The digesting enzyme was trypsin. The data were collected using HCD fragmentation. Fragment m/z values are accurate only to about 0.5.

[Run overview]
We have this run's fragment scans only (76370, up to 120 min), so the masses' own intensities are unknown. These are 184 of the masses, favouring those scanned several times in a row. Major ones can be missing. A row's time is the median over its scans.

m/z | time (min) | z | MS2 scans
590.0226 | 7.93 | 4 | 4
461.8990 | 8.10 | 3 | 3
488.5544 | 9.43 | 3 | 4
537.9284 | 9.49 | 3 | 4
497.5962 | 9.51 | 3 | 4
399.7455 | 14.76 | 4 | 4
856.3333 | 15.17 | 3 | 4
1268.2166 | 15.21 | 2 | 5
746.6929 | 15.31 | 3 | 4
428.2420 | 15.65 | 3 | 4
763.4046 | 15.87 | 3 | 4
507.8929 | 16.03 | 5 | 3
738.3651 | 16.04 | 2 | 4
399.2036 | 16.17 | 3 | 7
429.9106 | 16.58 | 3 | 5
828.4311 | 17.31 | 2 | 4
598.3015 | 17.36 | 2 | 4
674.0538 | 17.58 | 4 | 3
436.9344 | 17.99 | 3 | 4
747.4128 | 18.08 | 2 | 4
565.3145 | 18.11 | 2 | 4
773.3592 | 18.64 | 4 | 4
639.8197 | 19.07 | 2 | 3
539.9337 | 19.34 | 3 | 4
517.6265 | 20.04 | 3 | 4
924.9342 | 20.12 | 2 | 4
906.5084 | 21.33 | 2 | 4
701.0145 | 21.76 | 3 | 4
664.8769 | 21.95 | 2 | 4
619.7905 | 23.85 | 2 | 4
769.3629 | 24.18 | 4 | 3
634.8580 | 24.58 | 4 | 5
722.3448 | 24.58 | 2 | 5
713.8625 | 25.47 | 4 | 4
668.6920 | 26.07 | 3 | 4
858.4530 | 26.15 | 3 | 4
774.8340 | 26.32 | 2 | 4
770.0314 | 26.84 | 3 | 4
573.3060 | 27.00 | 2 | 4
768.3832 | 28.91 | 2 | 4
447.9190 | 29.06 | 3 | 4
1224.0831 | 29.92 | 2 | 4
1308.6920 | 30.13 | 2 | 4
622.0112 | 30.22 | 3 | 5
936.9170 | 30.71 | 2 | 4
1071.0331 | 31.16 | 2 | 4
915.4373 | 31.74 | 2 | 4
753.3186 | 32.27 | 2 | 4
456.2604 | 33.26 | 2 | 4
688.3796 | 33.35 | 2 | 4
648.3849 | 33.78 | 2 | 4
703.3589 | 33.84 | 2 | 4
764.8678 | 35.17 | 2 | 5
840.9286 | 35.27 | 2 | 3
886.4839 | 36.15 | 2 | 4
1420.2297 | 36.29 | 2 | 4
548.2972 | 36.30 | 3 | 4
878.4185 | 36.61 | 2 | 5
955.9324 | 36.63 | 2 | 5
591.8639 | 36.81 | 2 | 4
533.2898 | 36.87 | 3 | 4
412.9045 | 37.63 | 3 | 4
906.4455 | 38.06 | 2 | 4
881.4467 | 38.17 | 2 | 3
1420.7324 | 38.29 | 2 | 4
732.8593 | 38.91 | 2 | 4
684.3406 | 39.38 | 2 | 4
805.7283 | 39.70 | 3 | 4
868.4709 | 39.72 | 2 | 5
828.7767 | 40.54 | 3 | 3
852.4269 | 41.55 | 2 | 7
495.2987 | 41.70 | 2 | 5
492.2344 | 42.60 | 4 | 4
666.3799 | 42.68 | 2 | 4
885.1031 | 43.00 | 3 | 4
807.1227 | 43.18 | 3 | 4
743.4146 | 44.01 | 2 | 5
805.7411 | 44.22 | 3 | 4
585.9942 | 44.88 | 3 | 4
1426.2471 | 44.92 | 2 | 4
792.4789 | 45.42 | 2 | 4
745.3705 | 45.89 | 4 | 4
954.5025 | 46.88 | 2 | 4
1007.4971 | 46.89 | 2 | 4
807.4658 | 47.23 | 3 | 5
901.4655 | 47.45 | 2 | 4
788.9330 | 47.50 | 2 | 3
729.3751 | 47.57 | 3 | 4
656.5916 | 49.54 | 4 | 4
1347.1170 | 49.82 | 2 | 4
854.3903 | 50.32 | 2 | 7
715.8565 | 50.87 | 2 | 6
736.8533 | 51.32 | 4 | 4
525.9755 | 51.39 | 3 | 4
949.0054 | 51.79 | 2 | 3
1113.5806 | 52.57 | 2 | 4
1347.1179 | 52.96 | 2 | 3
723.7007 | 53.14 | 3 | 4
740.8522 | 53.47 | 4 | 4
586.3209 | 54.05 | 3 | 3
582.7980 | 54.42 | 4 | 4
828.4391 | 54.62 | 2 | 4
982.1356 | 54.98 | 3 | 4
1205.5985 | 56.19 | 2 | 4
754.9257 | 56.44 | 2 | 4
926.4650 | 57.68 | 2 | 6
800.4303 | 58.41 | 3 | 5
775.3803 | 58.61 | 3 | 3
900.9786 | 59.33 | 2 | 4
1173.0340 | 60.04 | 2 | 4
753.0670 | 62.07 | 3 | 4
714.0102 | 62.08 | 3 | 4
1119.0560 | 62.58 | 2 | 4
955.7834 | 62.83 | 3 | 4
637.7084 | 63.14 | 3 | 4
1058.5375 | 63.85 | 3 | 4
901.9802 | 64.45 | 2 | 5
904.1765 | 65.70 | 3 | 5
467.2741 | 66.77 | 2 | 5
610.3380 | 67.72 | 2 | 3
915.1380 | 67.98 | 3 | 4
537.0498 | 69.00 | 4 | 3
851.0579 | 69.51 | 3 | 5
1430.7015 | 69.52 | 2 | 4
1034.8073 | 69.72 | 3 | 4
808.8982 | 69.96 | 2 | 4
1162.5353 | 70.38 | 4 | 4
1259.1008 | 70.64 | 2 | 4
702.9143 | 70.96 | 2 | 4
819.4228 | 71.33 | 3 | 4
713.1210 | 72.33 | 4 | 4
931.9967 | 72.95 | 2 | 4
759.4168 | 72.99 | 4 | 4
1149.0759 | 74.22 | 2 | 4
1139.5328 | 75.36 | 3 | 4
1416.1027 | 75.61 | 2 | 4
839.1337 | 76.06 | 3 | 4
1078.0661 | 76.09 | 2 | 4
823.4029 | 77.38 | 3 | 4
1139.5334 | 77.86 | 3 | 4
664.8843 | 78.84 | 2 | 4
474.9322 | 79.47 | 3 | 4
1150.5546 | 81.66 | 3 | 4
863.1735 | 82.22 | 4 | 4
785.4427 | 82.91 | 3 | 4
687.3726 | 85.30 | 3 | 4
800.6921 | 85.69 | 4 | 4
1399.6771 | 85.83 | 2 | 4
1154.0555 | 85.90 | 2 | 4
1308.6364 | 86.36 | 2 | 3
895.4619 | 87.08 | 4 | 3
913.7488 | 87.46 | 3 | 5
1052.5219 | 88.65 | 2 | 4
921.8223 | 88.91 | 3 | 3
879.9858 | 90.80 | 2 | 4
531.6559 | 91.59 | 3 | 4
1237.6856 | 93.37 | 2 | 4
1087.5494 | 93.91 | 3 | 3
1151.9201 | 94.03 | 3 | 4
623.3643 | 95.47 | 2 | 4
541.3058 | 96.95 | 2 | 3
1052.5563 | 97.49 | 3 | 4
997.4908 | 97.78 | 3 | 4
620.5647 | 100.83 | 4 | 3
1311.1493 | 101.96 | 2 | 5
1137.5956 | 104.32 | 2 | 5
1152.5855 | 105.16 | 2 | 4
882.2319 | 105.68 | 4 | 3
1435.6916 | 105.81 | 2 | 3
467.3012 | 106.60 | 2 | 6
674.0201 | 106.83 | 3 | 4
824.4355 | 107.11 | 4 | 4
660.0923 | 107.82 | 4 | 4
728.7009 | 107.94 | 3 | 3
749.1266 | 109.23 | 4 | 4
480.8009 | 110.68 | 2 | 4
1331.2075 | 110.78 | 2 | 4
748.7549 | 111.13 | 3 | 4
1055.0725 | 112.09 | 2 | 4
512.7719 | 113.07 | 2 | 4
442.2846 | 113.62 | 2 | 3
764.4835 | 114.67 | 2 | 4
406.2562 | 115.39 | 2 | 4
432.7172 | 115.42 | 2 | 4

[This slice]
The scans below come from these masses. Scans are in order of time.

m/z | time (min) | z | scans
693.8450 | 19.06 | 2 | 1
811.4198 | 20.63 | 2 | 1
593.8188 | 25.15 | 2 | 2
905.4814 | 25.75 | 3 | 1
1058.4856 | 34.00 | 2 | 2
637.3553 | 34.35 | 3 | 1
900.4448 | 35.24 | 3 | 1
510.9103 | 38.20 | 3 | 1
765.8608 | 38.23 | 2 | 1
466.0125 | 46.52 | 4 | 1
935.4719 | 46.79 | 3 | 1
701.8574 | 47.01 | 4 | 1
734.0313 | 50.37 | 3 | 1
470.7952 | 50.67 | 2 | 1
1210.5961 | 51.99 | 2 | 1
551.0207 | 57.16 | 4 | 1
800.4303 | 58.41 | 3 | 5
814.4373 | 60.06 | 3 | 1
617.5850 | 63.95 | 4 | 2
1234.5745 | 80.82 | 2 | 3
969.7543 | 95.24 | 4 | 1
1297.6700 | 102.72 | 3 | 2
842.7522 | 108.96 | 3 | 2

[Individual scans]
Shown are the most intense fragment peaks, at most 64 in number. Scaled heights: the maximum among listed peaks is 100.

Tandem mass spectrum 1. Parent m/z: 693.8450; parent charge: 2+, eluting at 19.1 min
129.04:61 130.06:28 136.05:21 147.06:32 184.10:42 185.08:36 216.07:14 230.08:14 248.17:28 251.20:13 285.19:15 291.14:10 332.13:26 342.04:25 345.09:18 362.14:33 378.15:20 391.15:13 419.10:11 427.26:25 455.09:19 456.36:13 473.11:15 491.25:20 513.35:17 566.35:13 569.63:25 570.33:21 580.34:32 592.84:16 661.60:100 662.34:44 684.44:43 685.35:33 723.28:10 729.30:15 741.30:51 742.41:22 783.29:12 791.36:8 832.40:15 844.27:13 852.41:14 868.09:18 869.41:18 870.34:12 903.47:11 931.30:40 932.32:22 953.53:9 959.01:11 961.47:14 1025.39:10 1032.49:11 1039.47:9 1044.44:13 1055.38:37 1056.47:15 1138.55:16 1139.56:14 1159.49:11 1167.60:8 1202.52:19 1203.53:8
Peak labels: y1-H2O = 129.04, y1 = 147.06, y2-H2O = 230.08, y2 = 248.17, b3 = 332.13, y3-NH3 = 345.09, y3 = 362.14, y4 = 491.25, b8 2+ = 513.35, b9 2+ = 570.33, prec-H2O 2+ = 684.44, y6-H2O = 723.28, y6 = 741.30, y6 isotope = 742.41, b6 = 783.29, y7-NH3 = 852.41, y7 = 869.41, y7 isotope = 870.34, b8 = 1025.39, y8 = 1055.38, y8 isotope = 1056.47, y9 = 1202.52, y9 isotope = 1203.53
Sequence: LAM[Oxidation]WQHLENTK
Posterior probability: 99%

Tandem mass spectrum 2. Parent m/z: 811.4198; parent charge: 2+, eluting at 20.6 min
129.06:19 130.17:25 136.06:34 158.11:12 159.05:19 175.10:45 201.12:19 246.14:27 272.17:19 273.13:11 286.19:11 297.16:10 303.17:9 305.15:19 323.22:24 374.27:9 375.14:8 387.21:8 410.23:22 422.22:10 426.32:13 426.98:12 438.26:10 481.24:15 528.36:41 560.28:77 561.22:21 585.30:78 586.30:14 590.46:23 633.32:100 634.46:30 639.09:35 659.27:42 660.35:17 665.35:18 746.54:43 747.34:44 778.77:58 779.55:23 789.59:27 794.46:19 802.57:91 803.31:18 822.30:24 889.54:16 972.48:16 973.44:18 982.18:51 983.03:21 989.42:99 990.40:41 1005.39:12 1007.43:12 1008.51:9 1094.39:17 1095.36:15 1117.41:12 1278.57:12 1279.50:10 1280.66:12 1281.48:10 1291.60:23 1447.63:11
Peak labels: immonium Y = 136.06, y1-NH3 = 158.11, y1 = 175.10, b2 = 201.12, a3 = 286.19, b3-NH3 = 297.16, y2 = 303.17, y3-NH3 = 387.21, y5 or b5 = 633.32, y12 2+ = 747.34, prec-H2O 2+ = 802.57, b8-NH3 or y8-NH3 = 972.48, y8 = 989.42, y8 isotope = 990.40, b9 = 1117.41, y10-NH3 = 1291.60, b12 = 1447.63
Sequence: EAIYRQLDQTTQR
Posterior probability: 99%

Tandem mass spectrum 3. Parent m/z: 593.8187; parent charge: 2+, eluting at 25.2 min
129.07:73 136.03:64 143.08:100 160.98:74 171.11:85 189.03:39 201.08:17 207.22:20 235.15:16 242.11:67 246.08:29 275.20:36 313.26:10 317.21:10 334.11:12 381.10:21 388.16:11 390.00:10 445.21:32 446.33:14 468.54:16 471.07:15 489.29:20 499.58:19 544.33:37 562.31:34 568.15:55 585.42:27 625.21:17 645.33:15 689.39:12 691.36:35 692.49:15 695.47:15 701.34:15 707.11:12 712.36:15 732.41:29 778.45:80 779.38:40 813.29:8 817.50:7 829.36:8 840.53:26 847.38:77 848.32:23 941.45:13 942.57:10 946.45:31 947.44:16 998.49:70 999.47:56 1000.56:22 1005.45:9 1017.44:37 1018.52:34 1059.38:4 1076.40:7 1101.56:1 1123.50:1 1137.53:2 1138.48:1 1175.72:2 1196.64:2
Peak labels: y1-H2O = 129.07, immonium Y = 136.03, a2 = 160.98, b2-H2O = 171.11, b2 = 189.03, b3 = 246.08, y2 = 275.20, a4 = 381.10, y7 2+ = 390.00, y4 = 445.21, y5 = 544.33, b6-H2O = 625.21, y6 = 691.36, y6 isotope = 692.49, y7 = 778.45, y7 isotope = 779.38, b8 = 813.29, y8 = 941.45, y8 isotope = 942.57, y9 = 998.49, y9 isotope = 999.47
Sequence: GMGYSFVAVKK
Posterior probability: 99%

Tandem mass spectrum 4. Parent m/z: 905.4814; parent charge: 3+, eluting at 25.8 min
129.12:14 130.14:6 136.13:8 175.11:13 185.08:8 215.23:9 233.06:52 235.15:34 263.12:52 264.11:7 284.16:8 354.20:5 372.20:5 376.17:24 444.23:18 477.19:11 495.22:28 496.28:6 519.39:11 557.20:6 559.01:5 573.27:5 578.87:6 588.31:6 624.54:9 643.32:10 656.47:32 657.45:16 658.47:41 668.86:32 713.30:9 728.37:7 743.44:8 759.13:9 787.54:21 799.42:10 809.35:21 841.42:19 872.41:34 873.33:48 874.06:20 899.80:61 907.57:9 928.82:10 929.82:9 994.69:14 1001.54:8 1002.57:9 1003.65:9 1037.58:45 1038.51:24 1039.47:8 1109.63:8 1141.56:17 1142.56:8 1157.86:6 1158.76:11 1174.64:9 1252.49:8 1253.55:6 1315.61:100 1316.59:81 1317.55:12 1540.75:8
Peak labels: a1 = 129.12, b2 2+ = 136.13, y1 = 175.11, y10 2+ or y15-H2O 3+ = 519.39, y5 = 557.20, y11 2+ = 588.31, y12-NH3 2+ or y12-H2O 2+ = 643.32, y6 = 656.47, y6 isotope = 657.45, y7 = 713.30, b6 = 728.37, y14 2+ = 759.13, y15 2+ = 787.54, b7 = 799.42, y8 = 841.42, prec-H2O 3+ = 899.80, b18 2+ = 1001.54, y10 = 1037.58, y10 isotope = 1038.51, b10 = 1141.56, b10 isotope = 1142.56, y11 = 1174.64, b14 = 1540.75
Sequence: RNMINVALNN[Deamidated]GTLQHPVKGVHTGSR
Posterior probability: 95%

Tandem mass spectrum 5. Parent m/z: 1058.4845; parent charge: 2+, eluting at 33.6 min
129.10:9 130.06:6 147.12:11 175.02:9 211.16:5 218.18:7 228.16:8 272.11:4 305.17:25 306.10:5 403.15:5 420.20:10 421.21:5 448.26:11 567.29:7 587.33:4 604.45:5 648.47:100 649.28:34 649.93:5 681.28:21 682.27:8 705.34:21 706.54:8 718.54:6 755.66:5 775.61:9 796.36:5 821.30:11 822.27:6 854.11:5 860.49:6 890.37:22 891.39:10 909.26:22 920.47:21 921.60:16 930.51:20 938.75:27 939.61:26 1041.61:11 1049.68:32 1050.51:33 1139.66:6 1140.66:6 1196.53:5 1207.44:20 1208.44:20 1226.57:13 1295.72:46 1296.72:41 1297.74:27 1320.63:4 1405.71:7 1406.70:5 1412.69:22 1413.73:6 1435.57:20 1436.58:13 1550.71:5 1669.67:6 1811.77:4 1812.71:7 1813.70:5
Peak labels: y1-H2O = 129.10, y1 = 147.12, y2 = 218.18, y3 = 305.17, y4-NH3 = 403.15, y4 or a3 = 420.20, b3 = 448.26, y5 = 567.29, y6 = 681.28, y6 isotope = 682.27, b13 2+ or b6 = 775.61, y7 = 796.36, b7 = 890.37, y8 = 909.26, prec-H2O 2+ = 1049.68, b10 = 1207.44, y11 = 1226.57, b11 = 1320.63, b12 = 1435.57, b12 isotope = 1436.58, b15 = 1811.77
Sequence: KYRPETDMADLDNFDSAK
Posterior probability: 99%

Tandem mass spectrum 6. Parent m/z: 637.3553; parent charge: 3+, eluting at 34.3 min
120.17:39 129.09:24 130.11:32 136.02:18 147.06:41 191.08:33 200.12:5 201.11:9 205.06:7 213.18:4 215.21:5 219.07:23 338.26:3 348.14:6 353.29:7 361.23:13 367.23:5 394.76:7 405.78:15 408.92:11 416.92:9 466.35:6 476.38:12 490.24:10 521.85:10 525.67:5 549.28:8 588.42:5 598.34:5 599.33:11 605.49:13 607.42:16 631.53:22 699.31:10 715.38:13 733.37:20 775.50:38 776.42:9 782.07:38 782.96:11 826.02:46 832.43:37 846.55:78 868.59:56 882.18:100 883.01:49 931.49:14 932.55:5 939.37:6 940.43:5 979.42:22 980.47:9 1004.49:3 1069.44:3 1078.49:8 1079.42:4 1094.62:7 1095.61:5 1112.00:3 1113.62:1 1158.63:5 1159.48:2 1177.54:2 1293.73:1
Peak labels: immonium F = 120.17, y1-H2O = 129.09, immonium Y = 136.02, y1 = 147.06, a2 = 191.08, b2-H2O = 201.11, b2 = 219.07, b3 = 348.14, y3 = 361.23, y6 2+ = 367.23, b7 2+ = 408.92, y7 2+ = 416.92, y8 2+ = 466.35, y4 = 476.38, b8 2+ = 490.24, y13 3+ = 521.85, b5-H2O = 599.33, y6-H2O = 715.38, y6 = 733.37, b13 2+ = 775.50, y13 2+ = 782.07, b14 2+ = 826.02, y7 = 832.43, y14 2+ = 846.55, y15 2+ = 882.18, y8 = 931.49, y8 isotope = 932.55, b8 = 979.42, b8 isotope = 980.47, b9 = 1078.49, b9 isotope = 1079.42, y9 = 1094.62, y9 isotope = 1095.61, b10 = 1177.54, y11 = 1293.73
Sequence: FAELRAQYVVTRDTIK
Posterior probability: 99%

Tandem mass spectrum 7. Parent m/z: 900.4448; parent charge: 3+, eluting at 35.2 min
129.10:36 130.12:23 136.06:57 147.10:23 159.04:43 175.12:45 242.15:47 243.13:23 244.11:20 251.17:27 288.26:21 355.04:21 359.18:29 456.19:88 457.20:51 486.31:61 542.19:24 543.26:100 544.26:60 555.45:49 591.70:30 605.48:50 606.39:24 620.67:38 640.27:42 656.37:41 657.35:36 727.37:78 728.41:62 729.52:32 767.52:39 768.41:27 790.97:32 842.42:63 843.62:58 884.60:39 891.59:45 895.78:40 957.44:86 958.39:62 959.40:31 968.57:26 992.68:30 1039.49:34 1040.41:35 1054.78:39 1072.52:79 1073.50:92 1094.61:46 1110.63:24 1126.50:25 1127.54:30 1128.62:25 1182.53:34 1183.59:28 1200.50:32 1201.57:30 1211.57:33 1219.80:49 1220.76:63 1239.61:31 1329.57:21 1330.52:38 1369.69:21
Peak labels: a2 = 147.10, y1 or b2 = 175.12, b3 = 288.26, y5 = 555.45, y13 2+ = 620.67, y7 or b7 = 727.37, y18 2+ = 842.42, b22 2+ = 1072.52, b10-NH3 = 1110.63, y23 2+ = 1127.54
Sequence: SSLREPGRMLTTAGQAAVGSGDAHGDR picked at isotope +2
Posterior probability: 60%
Next best: KLLQM[Oxidation]TGEWLNTTGAAQQSPEHRS 10%
Different peptides fit this precursor.

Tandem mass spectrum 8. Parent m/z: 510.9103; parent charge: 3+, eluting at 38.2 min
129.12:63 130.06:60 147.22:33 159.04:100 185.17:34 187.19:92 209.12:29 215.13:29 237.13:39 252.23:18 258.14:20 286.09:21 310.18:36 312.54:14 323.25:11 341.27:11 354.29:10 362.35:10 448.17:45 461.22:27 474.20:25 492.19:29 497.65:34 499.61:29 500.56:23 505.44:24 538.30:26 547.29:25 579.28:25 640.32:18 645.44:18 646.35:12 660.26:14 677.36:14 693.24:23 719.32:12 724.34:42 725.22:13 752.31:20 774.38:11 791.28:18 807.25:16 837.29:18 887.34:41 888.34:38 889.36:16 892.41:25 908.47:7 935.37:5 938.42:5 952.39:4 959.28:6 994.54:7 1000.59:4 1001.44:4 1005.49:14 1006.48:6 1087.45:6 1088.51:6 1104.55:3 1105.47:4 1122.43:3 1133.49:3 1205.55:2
Peak labels: y1-H2O = 129.12, y1 = 147.22, immonium W = 159.04, y2 = 310.18, b4 = 448.17, y11 3+ = 492.19, b8 2+ = 497.65, y4 = 538.30, b5 = 579.28, b6 or b11 2+ = 693.24, y5 = 724.34, y5 isotope = 725.22, b7 = 807.25, y7-NH3 = 935.37, y7 = 952.39, b9-H2O = 1104.55, b9-NH3 = 1105.47, b9 = 1122.43
Sequence: GRSFMNNWEVYK
Posterior probability: 99%

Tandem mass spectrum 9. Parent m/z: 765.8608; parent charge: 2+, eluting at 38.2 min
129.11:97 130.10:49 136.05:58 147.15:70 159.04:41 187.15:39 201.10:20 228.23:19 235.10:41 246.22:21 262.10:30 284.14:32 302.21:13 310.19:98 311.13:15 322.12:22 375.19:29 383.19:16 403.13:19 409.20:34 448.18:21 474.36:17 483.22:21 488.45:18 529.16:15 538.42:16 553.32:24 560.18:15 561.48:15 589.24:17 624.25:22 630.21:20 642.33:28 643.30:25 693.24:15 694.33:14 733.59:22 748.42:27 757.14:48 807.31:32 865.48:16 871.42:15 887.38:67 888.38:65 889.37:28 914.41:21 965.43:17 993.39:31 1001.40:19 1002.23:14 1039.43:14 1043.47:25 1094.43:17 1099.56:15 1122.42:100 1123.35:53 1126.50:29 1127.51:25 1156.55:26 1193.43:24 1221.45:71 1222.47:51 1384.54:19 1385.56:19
The same neutral mass as scan 8, at another charge and at about the same time. Recurring here: that scan's b4, b7, b9, y1 and y2.
Peak labels: y1-H2O = 129.11, immonium Y = 136.05, y1 = 147.15, immonium W = 159.04, b3-NH3 = 284.14, y2 = 310.19, y3 = 409.20, b4 = 448.18, b6 = 693.24, prec-H2O 2+ = 757.14, b7 = 807.31, a8 = 965.43, b8 = 993.39, a9 = 1094.43, b9 = 1122.42, b9 isotope = 1123.35, b10 = 1221.45, b10 isotope = 1222.47, b11 = 1384.54, b11 isotope = 1385.56
Sequence: GRSFMNNWEVYK
Posterior probability: 99%

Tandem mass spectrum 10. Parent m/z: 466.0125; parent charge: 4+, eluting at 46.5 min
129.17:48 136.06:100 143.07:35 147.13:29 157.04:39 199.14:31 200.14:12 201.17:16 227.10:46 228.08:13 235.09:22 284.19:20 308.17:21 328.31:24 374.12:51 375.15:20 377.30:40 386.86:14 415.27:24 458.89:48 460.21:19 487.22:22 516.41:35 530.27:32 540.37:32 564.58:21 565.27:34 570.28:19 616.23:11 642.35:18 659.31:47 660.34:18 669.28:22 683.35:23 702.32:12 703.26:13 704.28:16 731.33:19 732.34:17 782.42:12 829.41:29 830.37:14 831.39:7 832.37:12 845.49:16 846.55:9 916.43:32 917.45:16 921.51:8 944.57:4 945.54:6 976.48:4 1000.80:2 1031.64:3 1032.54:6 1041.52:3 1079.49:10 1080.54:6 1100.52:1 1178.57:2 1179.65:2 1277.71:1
Peak labels: immonium Y = 136.06, a2 = 143.07, y1 = 147.13, b3 = 284.19, y6 2+ = 386.86, y7 2+ = 415.27, y8 2+ = 458.89, y4 = 530.27, y9 2+ = 540.37, y14 3+ = 564.58, y5-NH3 = 642.35, y5 = 659.31, y5 isotope = 660.34, b6 = 683.35, b7 = 782.42, y7 = 829.41, y7 isotope = 830.37, y8 = 916.43, y8 isotope = 917.45, b8 = 945.54, b9 = 1032.54, y9 = 1079.49, y9 isotope = 1080.54, y10 = 1178.57, y11 = 1277.71
Sequence: LGLHYVVYSGLENIRK
Posterior probability: 99%

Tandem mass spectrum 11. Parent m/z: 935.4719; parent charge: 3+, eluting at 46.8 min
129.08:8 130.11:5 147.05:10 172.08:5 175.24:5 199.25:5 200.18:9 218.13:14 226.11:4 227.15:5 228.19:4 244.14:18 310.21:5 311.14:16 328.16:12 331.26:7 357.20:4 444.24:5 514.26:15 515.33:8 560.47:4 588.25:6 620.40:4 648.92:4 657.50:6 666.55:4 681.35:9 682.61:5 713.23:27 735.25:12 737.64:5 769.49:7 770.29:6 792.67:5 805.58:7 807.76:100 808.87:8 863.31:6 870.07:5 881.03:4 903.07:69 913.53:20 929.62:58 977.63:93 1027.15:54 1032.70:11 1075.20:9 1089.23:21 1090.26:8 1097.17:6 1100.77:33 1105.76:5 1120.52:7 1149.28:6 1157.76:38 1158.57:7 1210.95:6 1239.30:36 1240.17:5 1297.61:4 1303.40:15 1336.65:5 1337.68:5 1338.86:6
Peak labels: a2 = 172.08, y1 = 175.24, b2 = 200.18, b3-H2O = 310.21, b3-NH3 = 311.14, b3 = 328.16, y3-H2O = 357.20, b5-NH3 = 588.25, y11 2+ = 620.40, b6-NH3 or b20 3+ = 735.25, y14 2+ = 805.58, y15 2+ = 870.07, y16 2+ = 913.53, prec-H2O 3+ = 929.62, y18 2+ = 977.63, y19 2+ = 1027.15, y20 2+ = 1100.77, y21 2+ = 1157.76, y22 2+ = 1239.30, y23 2+ = 1303.40, y24 2+ = 1338.86
Sequence: QAQYNFVGASEQLESAHRSVVQTVR
Posterior probability: 99%

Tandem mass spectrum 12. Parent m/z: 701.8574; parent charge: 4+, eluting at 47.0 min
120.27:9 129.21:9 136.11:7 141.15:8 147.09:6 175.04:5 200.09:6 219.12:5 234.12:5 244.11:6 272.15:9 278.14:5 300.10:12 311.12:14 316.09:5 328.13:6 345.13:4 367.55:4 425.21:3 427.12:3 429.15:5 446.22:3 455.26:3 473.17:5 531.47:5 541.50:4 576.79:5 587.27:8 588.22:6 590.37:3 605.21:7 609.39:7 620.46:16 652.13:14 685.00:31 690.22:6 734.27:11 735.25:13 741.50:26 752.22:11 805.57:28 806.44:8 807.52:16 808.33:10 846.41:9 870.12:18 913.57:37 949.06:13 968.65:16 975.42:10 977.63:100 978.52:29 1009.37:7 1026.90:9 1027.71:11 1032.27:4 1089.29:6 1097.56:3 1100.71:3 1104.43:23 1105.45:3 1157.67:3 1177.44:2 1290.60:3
Same neutral mass as scan 11, at another charge and at about the same time. Shared peaks include scan 11's y11 2+, y14 2+, y15 2+, y16 2+, y18 2+, y19 2+, y20 2+ and y21 2+.
Peak labels: immonium F = 120.27, immonium Y = 136.11, y1 = 175.04, b2 = 200.09, a3 = 300.10, b3-NH3 = 311.12, b3 = 328.13, y9 2+ = 541.50, y10 2+ = 576.79, b5-H2O = 587.27, b5 = 605.21, y11 2+ = 620.46, y18 3+ = 652.13, y12 2+ = 685.00, b6-H2O or y20 3+ = 734.27, b6-NH3 or b20 3+ = 735.25, y13 2+ = 741.50, b6 = 752.22, y14 2+ = 805.57, y15 2+ = 870.12, y16 2+ = 913.57, y17 2+ = 949.06, y18-H2O 2+ = 968.65, y18 2+ = 977.63, y19 2+ = 1026.90, y20 2+ = 1100.71, y21 2+ = 1157.67, b11-H2O = 1177.44
Sequence: QAQYNFVGASEQLESAHRSVVQTVR
Posterior probability: 99%

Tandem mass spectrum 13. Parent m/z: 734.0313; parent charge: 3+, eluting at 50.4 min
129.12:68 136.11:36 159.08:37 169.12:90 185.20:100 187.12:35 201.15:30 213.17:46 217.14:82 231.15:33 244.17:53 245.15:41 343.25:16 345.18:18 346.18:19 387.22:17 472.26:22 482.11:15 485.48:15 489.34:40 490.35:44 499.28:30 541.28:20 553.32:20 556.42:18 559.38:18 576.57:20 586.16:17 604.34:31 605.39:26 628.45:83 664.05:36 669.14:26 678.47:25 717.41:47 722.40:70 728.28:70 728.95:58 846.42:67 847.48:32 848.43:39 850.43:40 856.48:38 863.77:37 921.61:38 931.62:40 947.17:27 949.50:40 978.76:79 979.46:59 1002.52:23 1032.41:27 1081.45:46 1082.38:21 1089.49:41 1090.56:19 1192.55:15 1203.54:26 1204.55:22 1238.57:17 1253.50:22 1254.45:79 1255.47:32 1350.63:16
Peak labels: a1 = 129.12, immonium Y = 136.11, immonium W = 159.08, b2 = 244.17, b3 = 343.25, b4 = 472.26, y4 = 489.34, b8 2+ = 499.28, b5-H2O = 541.28, b9 2+ = 556.42, b5 = 559.38, y5 = 604.34, y6 = 717.41, b6 = 722.40, prec-H2O 3+ = 728.28, y7 = 846.42, y7 isotope = 847.48, b7 = 850.43, b14 2+ = 856.48, y16 2+ = 978.76, y8 = 1032.41, y9 = 1089.49, y9 isotope = 1090.56, y10 = 1203.54, y10 isotope = 1204.55, y11 = 1350.63
Sequence: RSVESYKFNGWELDINSR
Posterior probability: 99%

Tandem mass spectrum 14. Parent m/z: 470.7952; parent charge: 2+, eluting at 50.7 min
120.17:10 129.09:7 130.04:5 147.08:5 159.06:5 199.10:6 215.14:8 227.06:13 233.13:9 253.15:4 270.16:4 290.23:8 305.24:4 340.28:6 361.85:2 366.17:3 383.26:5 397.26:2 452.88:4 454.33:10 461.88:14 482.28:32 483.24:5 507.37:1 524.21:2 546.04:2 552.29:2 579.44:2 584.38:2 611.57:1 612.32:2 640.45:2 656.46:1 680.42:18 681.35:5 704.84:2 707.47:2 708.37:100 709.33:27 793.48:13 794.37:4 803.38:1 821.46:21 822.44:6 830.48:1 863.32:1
Peak labels: y1 = 120.17, y2-H2O = 215.14, y2 = 233.13, b2-NH3 = 253.15, b2 = 270.16, b3-NH3 = 366.17, b3 = 383.26, a4 = 454.33, prec-H2O 2+ = 461.88, b4 = 482.28, b4 isotope = 483.24, a6 = 680.42, b6 = 708.37, b6 isotope = 709.33, a7 = 793.48, b7 = 821.46, b7 isotope = 822.44
Sequence: LRIVPELT
Posterior probability: 99%

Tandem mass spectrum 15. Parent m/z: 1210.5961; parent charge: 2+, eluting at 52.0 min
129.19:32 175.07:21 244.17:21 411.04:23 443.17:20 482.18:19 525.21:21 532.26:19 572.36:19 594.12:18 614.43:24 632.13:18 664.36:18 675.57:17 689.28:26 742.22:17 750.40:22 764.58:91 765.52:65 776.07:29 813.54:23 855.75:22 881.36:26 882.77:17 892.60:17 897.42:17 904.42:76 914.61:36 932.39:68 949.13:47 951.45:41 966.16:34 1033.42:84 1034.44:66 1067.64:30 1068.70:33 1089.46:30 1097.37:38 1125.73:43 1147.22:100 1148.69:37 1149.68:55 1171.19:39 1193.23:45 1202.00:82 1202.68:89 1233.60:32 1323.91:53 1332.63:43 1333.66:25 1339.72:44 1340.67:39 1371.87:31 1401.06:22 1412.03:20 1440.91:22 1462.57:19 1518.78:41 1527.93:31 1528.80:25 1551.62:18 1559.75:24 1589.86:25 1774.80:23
Peak labels: y1-H2O = 129.19, b6-NH3 = 482.18, b9-H2O = 742.22, y6 = 750.40, b10-H2O = 813.54, y9 = 1033.42, y9 isotope = 1034.44, y22 2+ = 1097.37, y23 2+ = 1125.73, y11 = 1233.60, y12 = 1332.63, y12 isotope = 1333.66, y14 = 1518.78, y15 = 1589.86, y18 = 1774.80
Sequence: GLGAAEFGGAAGEVEAPGETFAQRK
Posterior probability: 90%

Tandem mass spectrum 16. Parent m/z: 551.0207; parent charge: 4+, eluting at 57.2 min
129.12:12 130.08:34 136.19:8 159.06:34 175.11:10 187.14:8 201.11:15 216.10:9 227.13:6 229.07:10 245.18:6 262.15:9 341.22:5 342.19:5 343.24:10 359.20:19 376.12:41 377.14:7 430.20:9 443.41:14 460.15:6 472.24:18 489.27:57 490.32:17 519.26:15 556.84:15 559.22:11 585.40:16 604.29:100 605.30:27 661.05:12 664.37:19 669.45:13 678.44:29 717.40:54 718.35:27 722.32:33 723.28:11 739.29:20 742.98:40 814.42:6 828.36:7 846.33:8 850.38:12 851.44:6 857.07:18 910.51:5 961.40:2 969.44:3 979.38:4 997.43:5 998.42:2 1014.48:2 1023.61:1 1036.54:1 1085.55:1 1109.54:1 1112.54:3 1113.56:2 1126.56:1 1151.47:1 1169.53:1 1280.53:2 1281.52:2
Compared with scan 13, the neutral mass is about 0.98 Da heavier. The peaks in common include that scan's b5, b6, b7, b9 2+, y4, y5, y6 and y7.
Peak labels: a1 = 129.12, immonium Y = 136.19, immonium W = 159.06, y1 = 175.11, a2 = 216.10, b2-NH3 = 227.13, y2 = 262.15, b3 = 343.24, y3-NH3 or y6 2+ = 359.20, y3 = 376.12, y3 isotope = 377.14, b4 = 472.24, y4 = 489.27, y4 isotope = 490.32, b9 2+ = 556.84, b5 = 559.22, b10 2+ = 585.40, y5 = 604.29, y5 isotope = 605.30, b11-H2O 2+ = 669.45, b11 2+ = 678.44, y6 = 717.40, y6 isotope = 718.35, b6 = 722.32, b6 isotope = 723.28, b12 2+ = 742.98, y7-H2O = 828.36, y7 = 846.33, b7 = 850.38, b7 isotope = 851.44, b14 2+ = 857.07, b16-H2O 2+ = 961.40, a8 = 969.44, b8 = 997.43, b8 isotope = 998.42, b9 = 1112.54, b9 isotope = 1113.56, b10 = 1169.53
Sequence: RSVESYKFN[Deamidated]GWELDINSR
Posterior probability: 95%

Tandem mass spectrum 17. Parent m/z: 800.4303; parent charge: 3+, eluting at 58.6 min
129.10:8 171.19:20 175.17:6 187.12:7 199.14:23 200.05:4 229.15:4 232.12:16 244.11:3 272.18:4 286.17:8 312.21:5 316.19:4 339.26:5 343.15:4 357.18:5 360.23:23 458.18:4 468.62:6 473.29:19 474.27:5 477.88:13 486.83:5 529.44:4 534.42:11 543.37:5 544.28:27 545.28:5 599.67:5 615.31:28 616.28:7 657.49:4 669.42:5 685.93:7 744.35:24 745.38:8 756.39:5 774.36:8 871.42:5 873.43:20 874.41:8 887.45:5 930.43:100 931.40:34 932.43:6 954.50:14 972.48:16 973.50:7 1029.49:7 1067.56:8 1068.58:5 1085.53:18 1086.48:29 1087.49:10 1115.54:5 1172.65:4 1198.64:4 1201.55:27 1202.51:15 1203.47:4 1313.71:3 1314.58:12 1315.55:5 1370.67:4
Peak labels: a2 = 171.19, y1 = 175.17, b2 = 199.14, y2 = 232.12, b3 = 312.21, y3-NH3 = 343.15, y3 = 360.23, y4 = 473.29, y4 isotope = 474.27, b9-H2O 2+ = 477.88, b9 2+ = 486.83, b10 2+ = 543.37, y5 = 544.28, y5 isotope = 545.28, y6 = 615.31, y6 isotope = 616.28, b12 2+ = 657.49, b6 = 669.42, b13 2+ = 685.93, y7 = 744.35, y7 isotope = 745.38, b8 = 871.42, y8 = 873.43, y8 isotope = 874.41, y9 = 930.43, y9 isotope = 931.40, b9-H2O = 954.50, b9 = 972.48, b9 isotope = 973.50, y10 = 1029.49, b10-H2O = 1067.56, b10 = 1085.53, y11 = 1086.48, y11 isotope = 1087.49, b11 = 1198.64, y12 = 1201.55, y12 isotope = 1202.51, b12 = 1313.71, y13 = 1314.58, y13 isotope = 1315.55, b13 = 1370.67
Sequence: VVINKDTTTIIDGVGEEAAIQGR
Posterior probability: 99%

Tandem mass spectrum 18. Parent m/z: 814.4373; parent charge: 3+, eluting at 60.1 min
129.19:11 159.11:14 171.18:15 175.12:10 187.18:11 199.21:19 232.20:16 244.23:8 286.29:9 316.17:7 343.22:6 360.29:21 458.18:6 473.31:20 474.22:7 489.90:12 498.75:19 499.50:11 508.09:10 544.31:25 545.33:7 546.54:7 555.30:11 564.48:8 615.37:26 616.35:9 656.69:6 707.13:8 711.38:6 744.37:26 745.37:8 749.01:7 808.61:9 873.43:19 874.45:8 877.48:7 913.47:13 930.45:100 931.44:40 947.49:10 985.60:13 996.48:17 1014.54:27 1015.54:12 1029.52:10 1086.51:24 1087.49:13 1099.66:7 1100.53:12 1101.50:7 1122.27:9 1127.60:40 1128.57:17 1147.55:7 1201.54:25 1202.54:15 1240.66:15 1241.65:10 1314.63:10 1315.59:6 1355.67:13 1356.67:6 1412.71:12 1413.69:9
Peak labels: none made
Sequence: unknown

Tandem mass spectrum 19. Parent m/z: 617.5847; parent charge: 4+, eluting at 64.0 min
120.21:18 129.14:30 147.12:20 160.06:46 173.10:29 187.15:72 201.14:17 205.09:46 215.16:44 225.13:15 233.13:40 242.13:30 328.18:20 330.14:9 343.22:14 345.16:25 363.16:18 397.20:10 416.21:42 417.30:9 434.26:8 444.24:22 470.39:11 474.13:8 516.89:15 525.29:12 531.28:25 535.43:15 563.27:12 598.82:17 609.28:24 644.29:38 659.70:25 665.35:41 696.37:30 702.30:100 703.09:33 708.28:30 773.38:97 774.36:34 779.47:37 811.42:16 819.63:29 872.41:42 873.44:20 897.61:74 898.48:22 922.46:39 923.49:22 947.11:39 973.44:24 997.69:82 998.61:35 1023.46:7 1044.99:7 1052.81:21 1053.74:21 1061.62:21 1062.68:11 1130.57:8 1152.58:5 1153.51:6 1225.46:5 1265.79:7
Peak labels: y1-H2O = 129.14, y1 = 147.12, a2 = 205.09, b2-H2O = 215.16, b2 = 233.13, b3-H2O = 328.18, y3 = 397.20, b4 = 474.13, y4 = 525.29, y15 3+ = 598.82, y17 3+ = 665.35, y18 3+ = 708.28, y20 3+ = 779.47, y13 2+ = 811.42, y15 2+ = 897.61, y16 2+ = 947.11, y17 2+ = 997.69, y8 = 1023.46, y18-H2O 2+ = 1052.81, y18 2+ = 1061.62, y9 = 1152.58, y10 = 1265.79
Sequence: MTIQTVGDEKVLEQIEKQLHK
Posterior probability: 99%

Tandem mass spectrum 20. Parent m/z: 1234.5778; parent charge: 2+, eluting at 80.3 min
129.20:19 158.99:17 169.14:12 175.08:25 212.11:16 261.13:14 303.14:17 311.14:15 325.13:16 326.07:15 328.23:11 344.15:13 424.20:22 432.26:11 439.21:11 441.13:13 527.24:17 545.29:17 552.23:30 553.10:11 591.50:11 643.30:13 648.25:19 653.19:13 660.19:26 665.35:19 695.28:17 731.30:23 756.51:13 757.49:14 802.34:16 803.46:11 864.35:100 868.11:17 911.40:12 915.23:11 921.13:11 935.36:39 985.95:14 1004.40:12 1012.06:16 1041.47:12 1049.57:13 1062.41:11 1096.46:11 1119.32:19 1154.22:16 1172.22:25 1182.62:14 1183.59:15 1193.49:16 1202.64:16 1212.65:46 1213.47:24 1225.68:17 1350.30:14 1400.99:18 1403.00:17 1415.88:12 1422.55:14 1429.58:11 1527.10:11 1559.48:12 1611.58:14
Peak labels: y1 = 175.08, y2 = 303.14, b4 = 424.20, y3 = 432.26, y4 = 545.29, b5 = 552.23, b5 isotope = 553.10, b6-NH3 = 648.25, b6 = 665.35, y6 = 802.34, y8 = 1004.40, prec-H2O 2+ = 1225.68, y11 = 1429.58
Sequence: [Gln->pyro-Glu]-QLAQQLNMEFYDSDQEIEKR
Posterior probability: 99%

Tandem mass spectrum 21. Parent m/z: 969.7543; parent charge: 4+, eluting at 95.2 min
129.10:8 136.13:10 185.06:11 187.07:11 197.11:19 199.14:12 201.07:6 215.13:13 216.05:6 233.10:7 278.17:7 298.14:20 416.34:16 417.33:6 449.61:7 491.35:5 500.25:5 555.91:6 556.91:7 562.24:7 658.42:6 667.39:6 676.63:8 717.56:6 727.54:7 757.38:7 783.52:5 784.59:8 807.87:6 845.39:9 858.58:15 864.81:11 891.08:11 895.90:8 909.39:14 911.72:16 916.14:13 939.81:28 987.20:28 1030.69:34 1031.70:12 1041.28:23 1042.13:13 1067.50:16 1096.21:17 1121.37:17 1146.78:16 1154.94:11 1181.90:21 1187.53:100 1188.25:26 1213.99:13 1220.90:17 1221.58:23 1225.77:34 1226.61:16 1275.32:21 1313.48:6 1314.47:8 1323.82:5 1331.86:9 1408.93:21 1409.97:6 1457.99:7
Peak labels: y1-H2O = 129.10, immonium Y = 136.13, a2 = 187.07, b2-H2O = 197.11, b2 = 215.13, b3-H2O = 298.14, y3 = 416.34, y3 isotope = 417.33, y18 3+ = 658.42, b14 2+ = 757.38, y14 2+ = 807.87, y15 2+ = 858.58, b17 2+ or y16 2+ = 909.39, y18 2+ = 987.20, y19 2+ or b20 2+ = 1030.69, y30 3+ = 1067.50, y20 2+ = 1096.21, y21 2+ = 1146.78, y33 3+ = 1187.53, y34 3+ = 1221.58, y23 2+ = 1225.77, y24 2+ = 1275.32, y25 2+ = 1331.86, y27 2+ = 1457.99
Sequence: LTTPTYGDLN[Deamidated]HLVSATMSGVTTSLRFPGQLNADLRK
Posterior probability: 85%

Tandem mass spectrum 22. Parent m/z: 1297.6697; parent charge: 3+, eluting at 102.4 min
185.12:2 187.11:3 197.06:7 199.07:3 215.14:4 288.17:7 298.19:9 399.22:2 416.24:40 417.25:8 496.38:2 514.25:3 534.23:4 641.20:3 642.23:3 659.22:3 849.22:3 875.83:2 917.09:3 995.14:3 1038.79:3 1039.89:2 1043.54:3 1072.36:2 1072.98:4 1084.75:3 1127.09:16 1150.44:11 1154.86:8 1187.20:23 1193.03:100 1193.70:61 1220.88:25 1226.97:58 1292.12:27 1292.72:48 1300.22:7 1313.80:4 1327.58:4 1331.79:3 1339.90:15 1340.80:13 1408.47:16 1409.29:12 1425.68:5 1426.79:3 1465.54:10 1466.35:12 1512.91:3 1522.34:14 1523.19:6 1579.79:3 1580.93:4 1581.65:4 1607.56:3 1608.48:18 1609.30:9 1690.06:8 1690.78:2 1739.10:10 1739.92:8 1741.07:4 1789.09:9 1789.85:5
Peak labels: a2 = 187.11, b2-H2O = 197.06, b2 = 215.14, a3 = 288.17, b3-H2O = 298.19, y3-NH3 = 399.22, y3 = 416.24, y3 isotope = 417.25, b5-H2O = 496.38, b6-H2O = 659.22, b8 = 849.22, y16 2+ = 917.09, y18 2+ = 995.14, y19 2+ = 1038.79, y21 2+ = 1154.86, y33 3+ = 1193.03, b25-H2O 2+ = 1300.22, y25 2+ = 1339.90, y26 2+ = 1408.47, b13 = 1425.68, b13 isotope = 1426.79, y27 2+ = 1465.54
Sequence: LTTPTYGDLNHLVSATMSGVTTSLRFP[Oxidation]GQLNADLRK
Posterior probability: 25%
Next best: LTTPTYGDLNHLVSATM[Oxidation]SGVTTSLRFPGQLNADLRK 5%
The fragments leave the site open.

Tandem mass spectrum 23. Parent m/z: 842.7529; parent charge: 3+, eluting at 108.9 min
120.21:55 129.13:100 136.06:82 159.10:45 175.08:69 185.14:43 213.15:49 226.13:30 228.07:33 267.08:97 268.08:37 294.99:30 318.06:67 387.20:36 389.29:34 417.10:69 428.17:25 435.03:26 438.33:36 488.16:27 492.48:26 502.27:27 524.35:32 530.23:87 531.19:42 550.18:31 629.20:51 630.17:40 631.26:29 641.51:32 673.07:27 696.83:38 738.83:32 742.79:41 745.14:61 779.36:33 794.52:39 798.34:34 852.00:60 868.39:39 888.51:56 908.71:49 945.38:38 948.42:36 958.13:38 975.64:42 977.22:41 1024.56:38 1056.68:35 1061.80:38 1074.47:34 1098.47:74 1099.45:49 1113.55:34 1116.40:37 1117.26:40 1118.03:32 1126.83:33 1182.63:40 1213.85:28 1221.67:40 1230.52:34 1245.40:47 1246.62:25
Peak labels: immonium F = 120.21, immonium Y = 136.06, immonium W = 159.10, y1 = 175.08, a2 = 267.08, b2 = 294.99, y3 = 387.20, y7 2+ = 435.03, y8 2+ or y12 3+ = 492.48, y4 = 524.35, b11 2+ = 641.51, y11 2+ = 673.07, y14 2+ = 852.00, y7 = 868.39, y15 2+ or b16 2+ = 908.71, y16 2+ = 958.13, y9 = 1098.47, y9 isotope = 1099.45, y19 2+ = 1116.40, b10 = 1182.63, y10 = 1245.40
Sequence: FFPGYVLVQMVM[Oxidation]N[Deamidated]DASWHLVR
Posterior probability: 90%
Next best: FFPGYVLVQM[Oxidation]VMN[Deamidated]DASWHLVR 5%
The fragments leave the site open.

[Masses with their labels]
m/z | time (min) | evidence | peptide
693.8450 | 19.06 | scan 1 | LAM[Oxidation]WQHLENTK
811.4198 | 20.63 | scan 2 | EAIYRQLDQTTQR
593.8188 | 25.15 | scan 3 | GMGYSFVAVKK
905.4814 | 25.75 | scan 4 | RNMINVALNN[Deamidated]GTLQHPVKGVHTGSR
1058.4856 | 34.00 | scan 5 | KYRPETDMADLDNFDSAK
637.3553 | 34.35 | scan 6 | FAELRAQYVVTRDTIK
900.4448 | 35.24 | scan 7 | SSLREPGRMLTTAGQAAVGSGDAHGDR picked at isotope +2 (uncertain)
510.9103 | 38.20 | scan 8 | GRSFMNNWEVYK
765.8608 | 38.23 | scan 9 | GRSFMNNWEVYK
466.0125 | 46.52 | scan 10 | LGLHYVVYSGLENIRK
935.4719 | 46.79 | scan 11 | QAQYNFVGASEQLESAHRSVVQTVR
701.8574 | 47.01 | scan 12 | QAQYNFVGASEQLESAHRSVVQTVR
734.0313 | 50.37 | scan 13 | RSVESYKFNGWELDINSR
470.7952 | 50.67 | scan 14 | LRIVPELT
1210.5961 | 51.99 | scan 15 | GLGAAEFGGAAGEVEAPGETFAQRK
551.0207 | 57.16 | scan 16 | RSVESYKFN[Deamidated]GWELDINSR
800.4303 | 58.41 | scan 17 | VVINKDTTTIIDGVGEEAAIQGR
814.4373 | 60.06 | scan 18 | no label
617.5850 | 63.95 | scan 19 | MTIQTVGDEKVLEQIEKQLHK
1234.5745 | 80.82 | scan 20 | [Gln->pyro-Glu]-QLAQQLNMEFYDSDQEIEKR
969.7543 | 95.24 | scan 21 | LTTPTYGDLN[Deamidated]HLVSATMSGVTTSLRFPGQLNADLRK
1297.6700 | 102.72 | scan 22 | LTTPTYGDLNHLVSATMSGVTTSLRFP[Oxidation]GQLNADLRK (only a guess)
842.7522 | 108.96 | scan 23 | FFPGYVLVQMVM[Oxidation]N[Deamidated]DASWHLVR (site uncertain)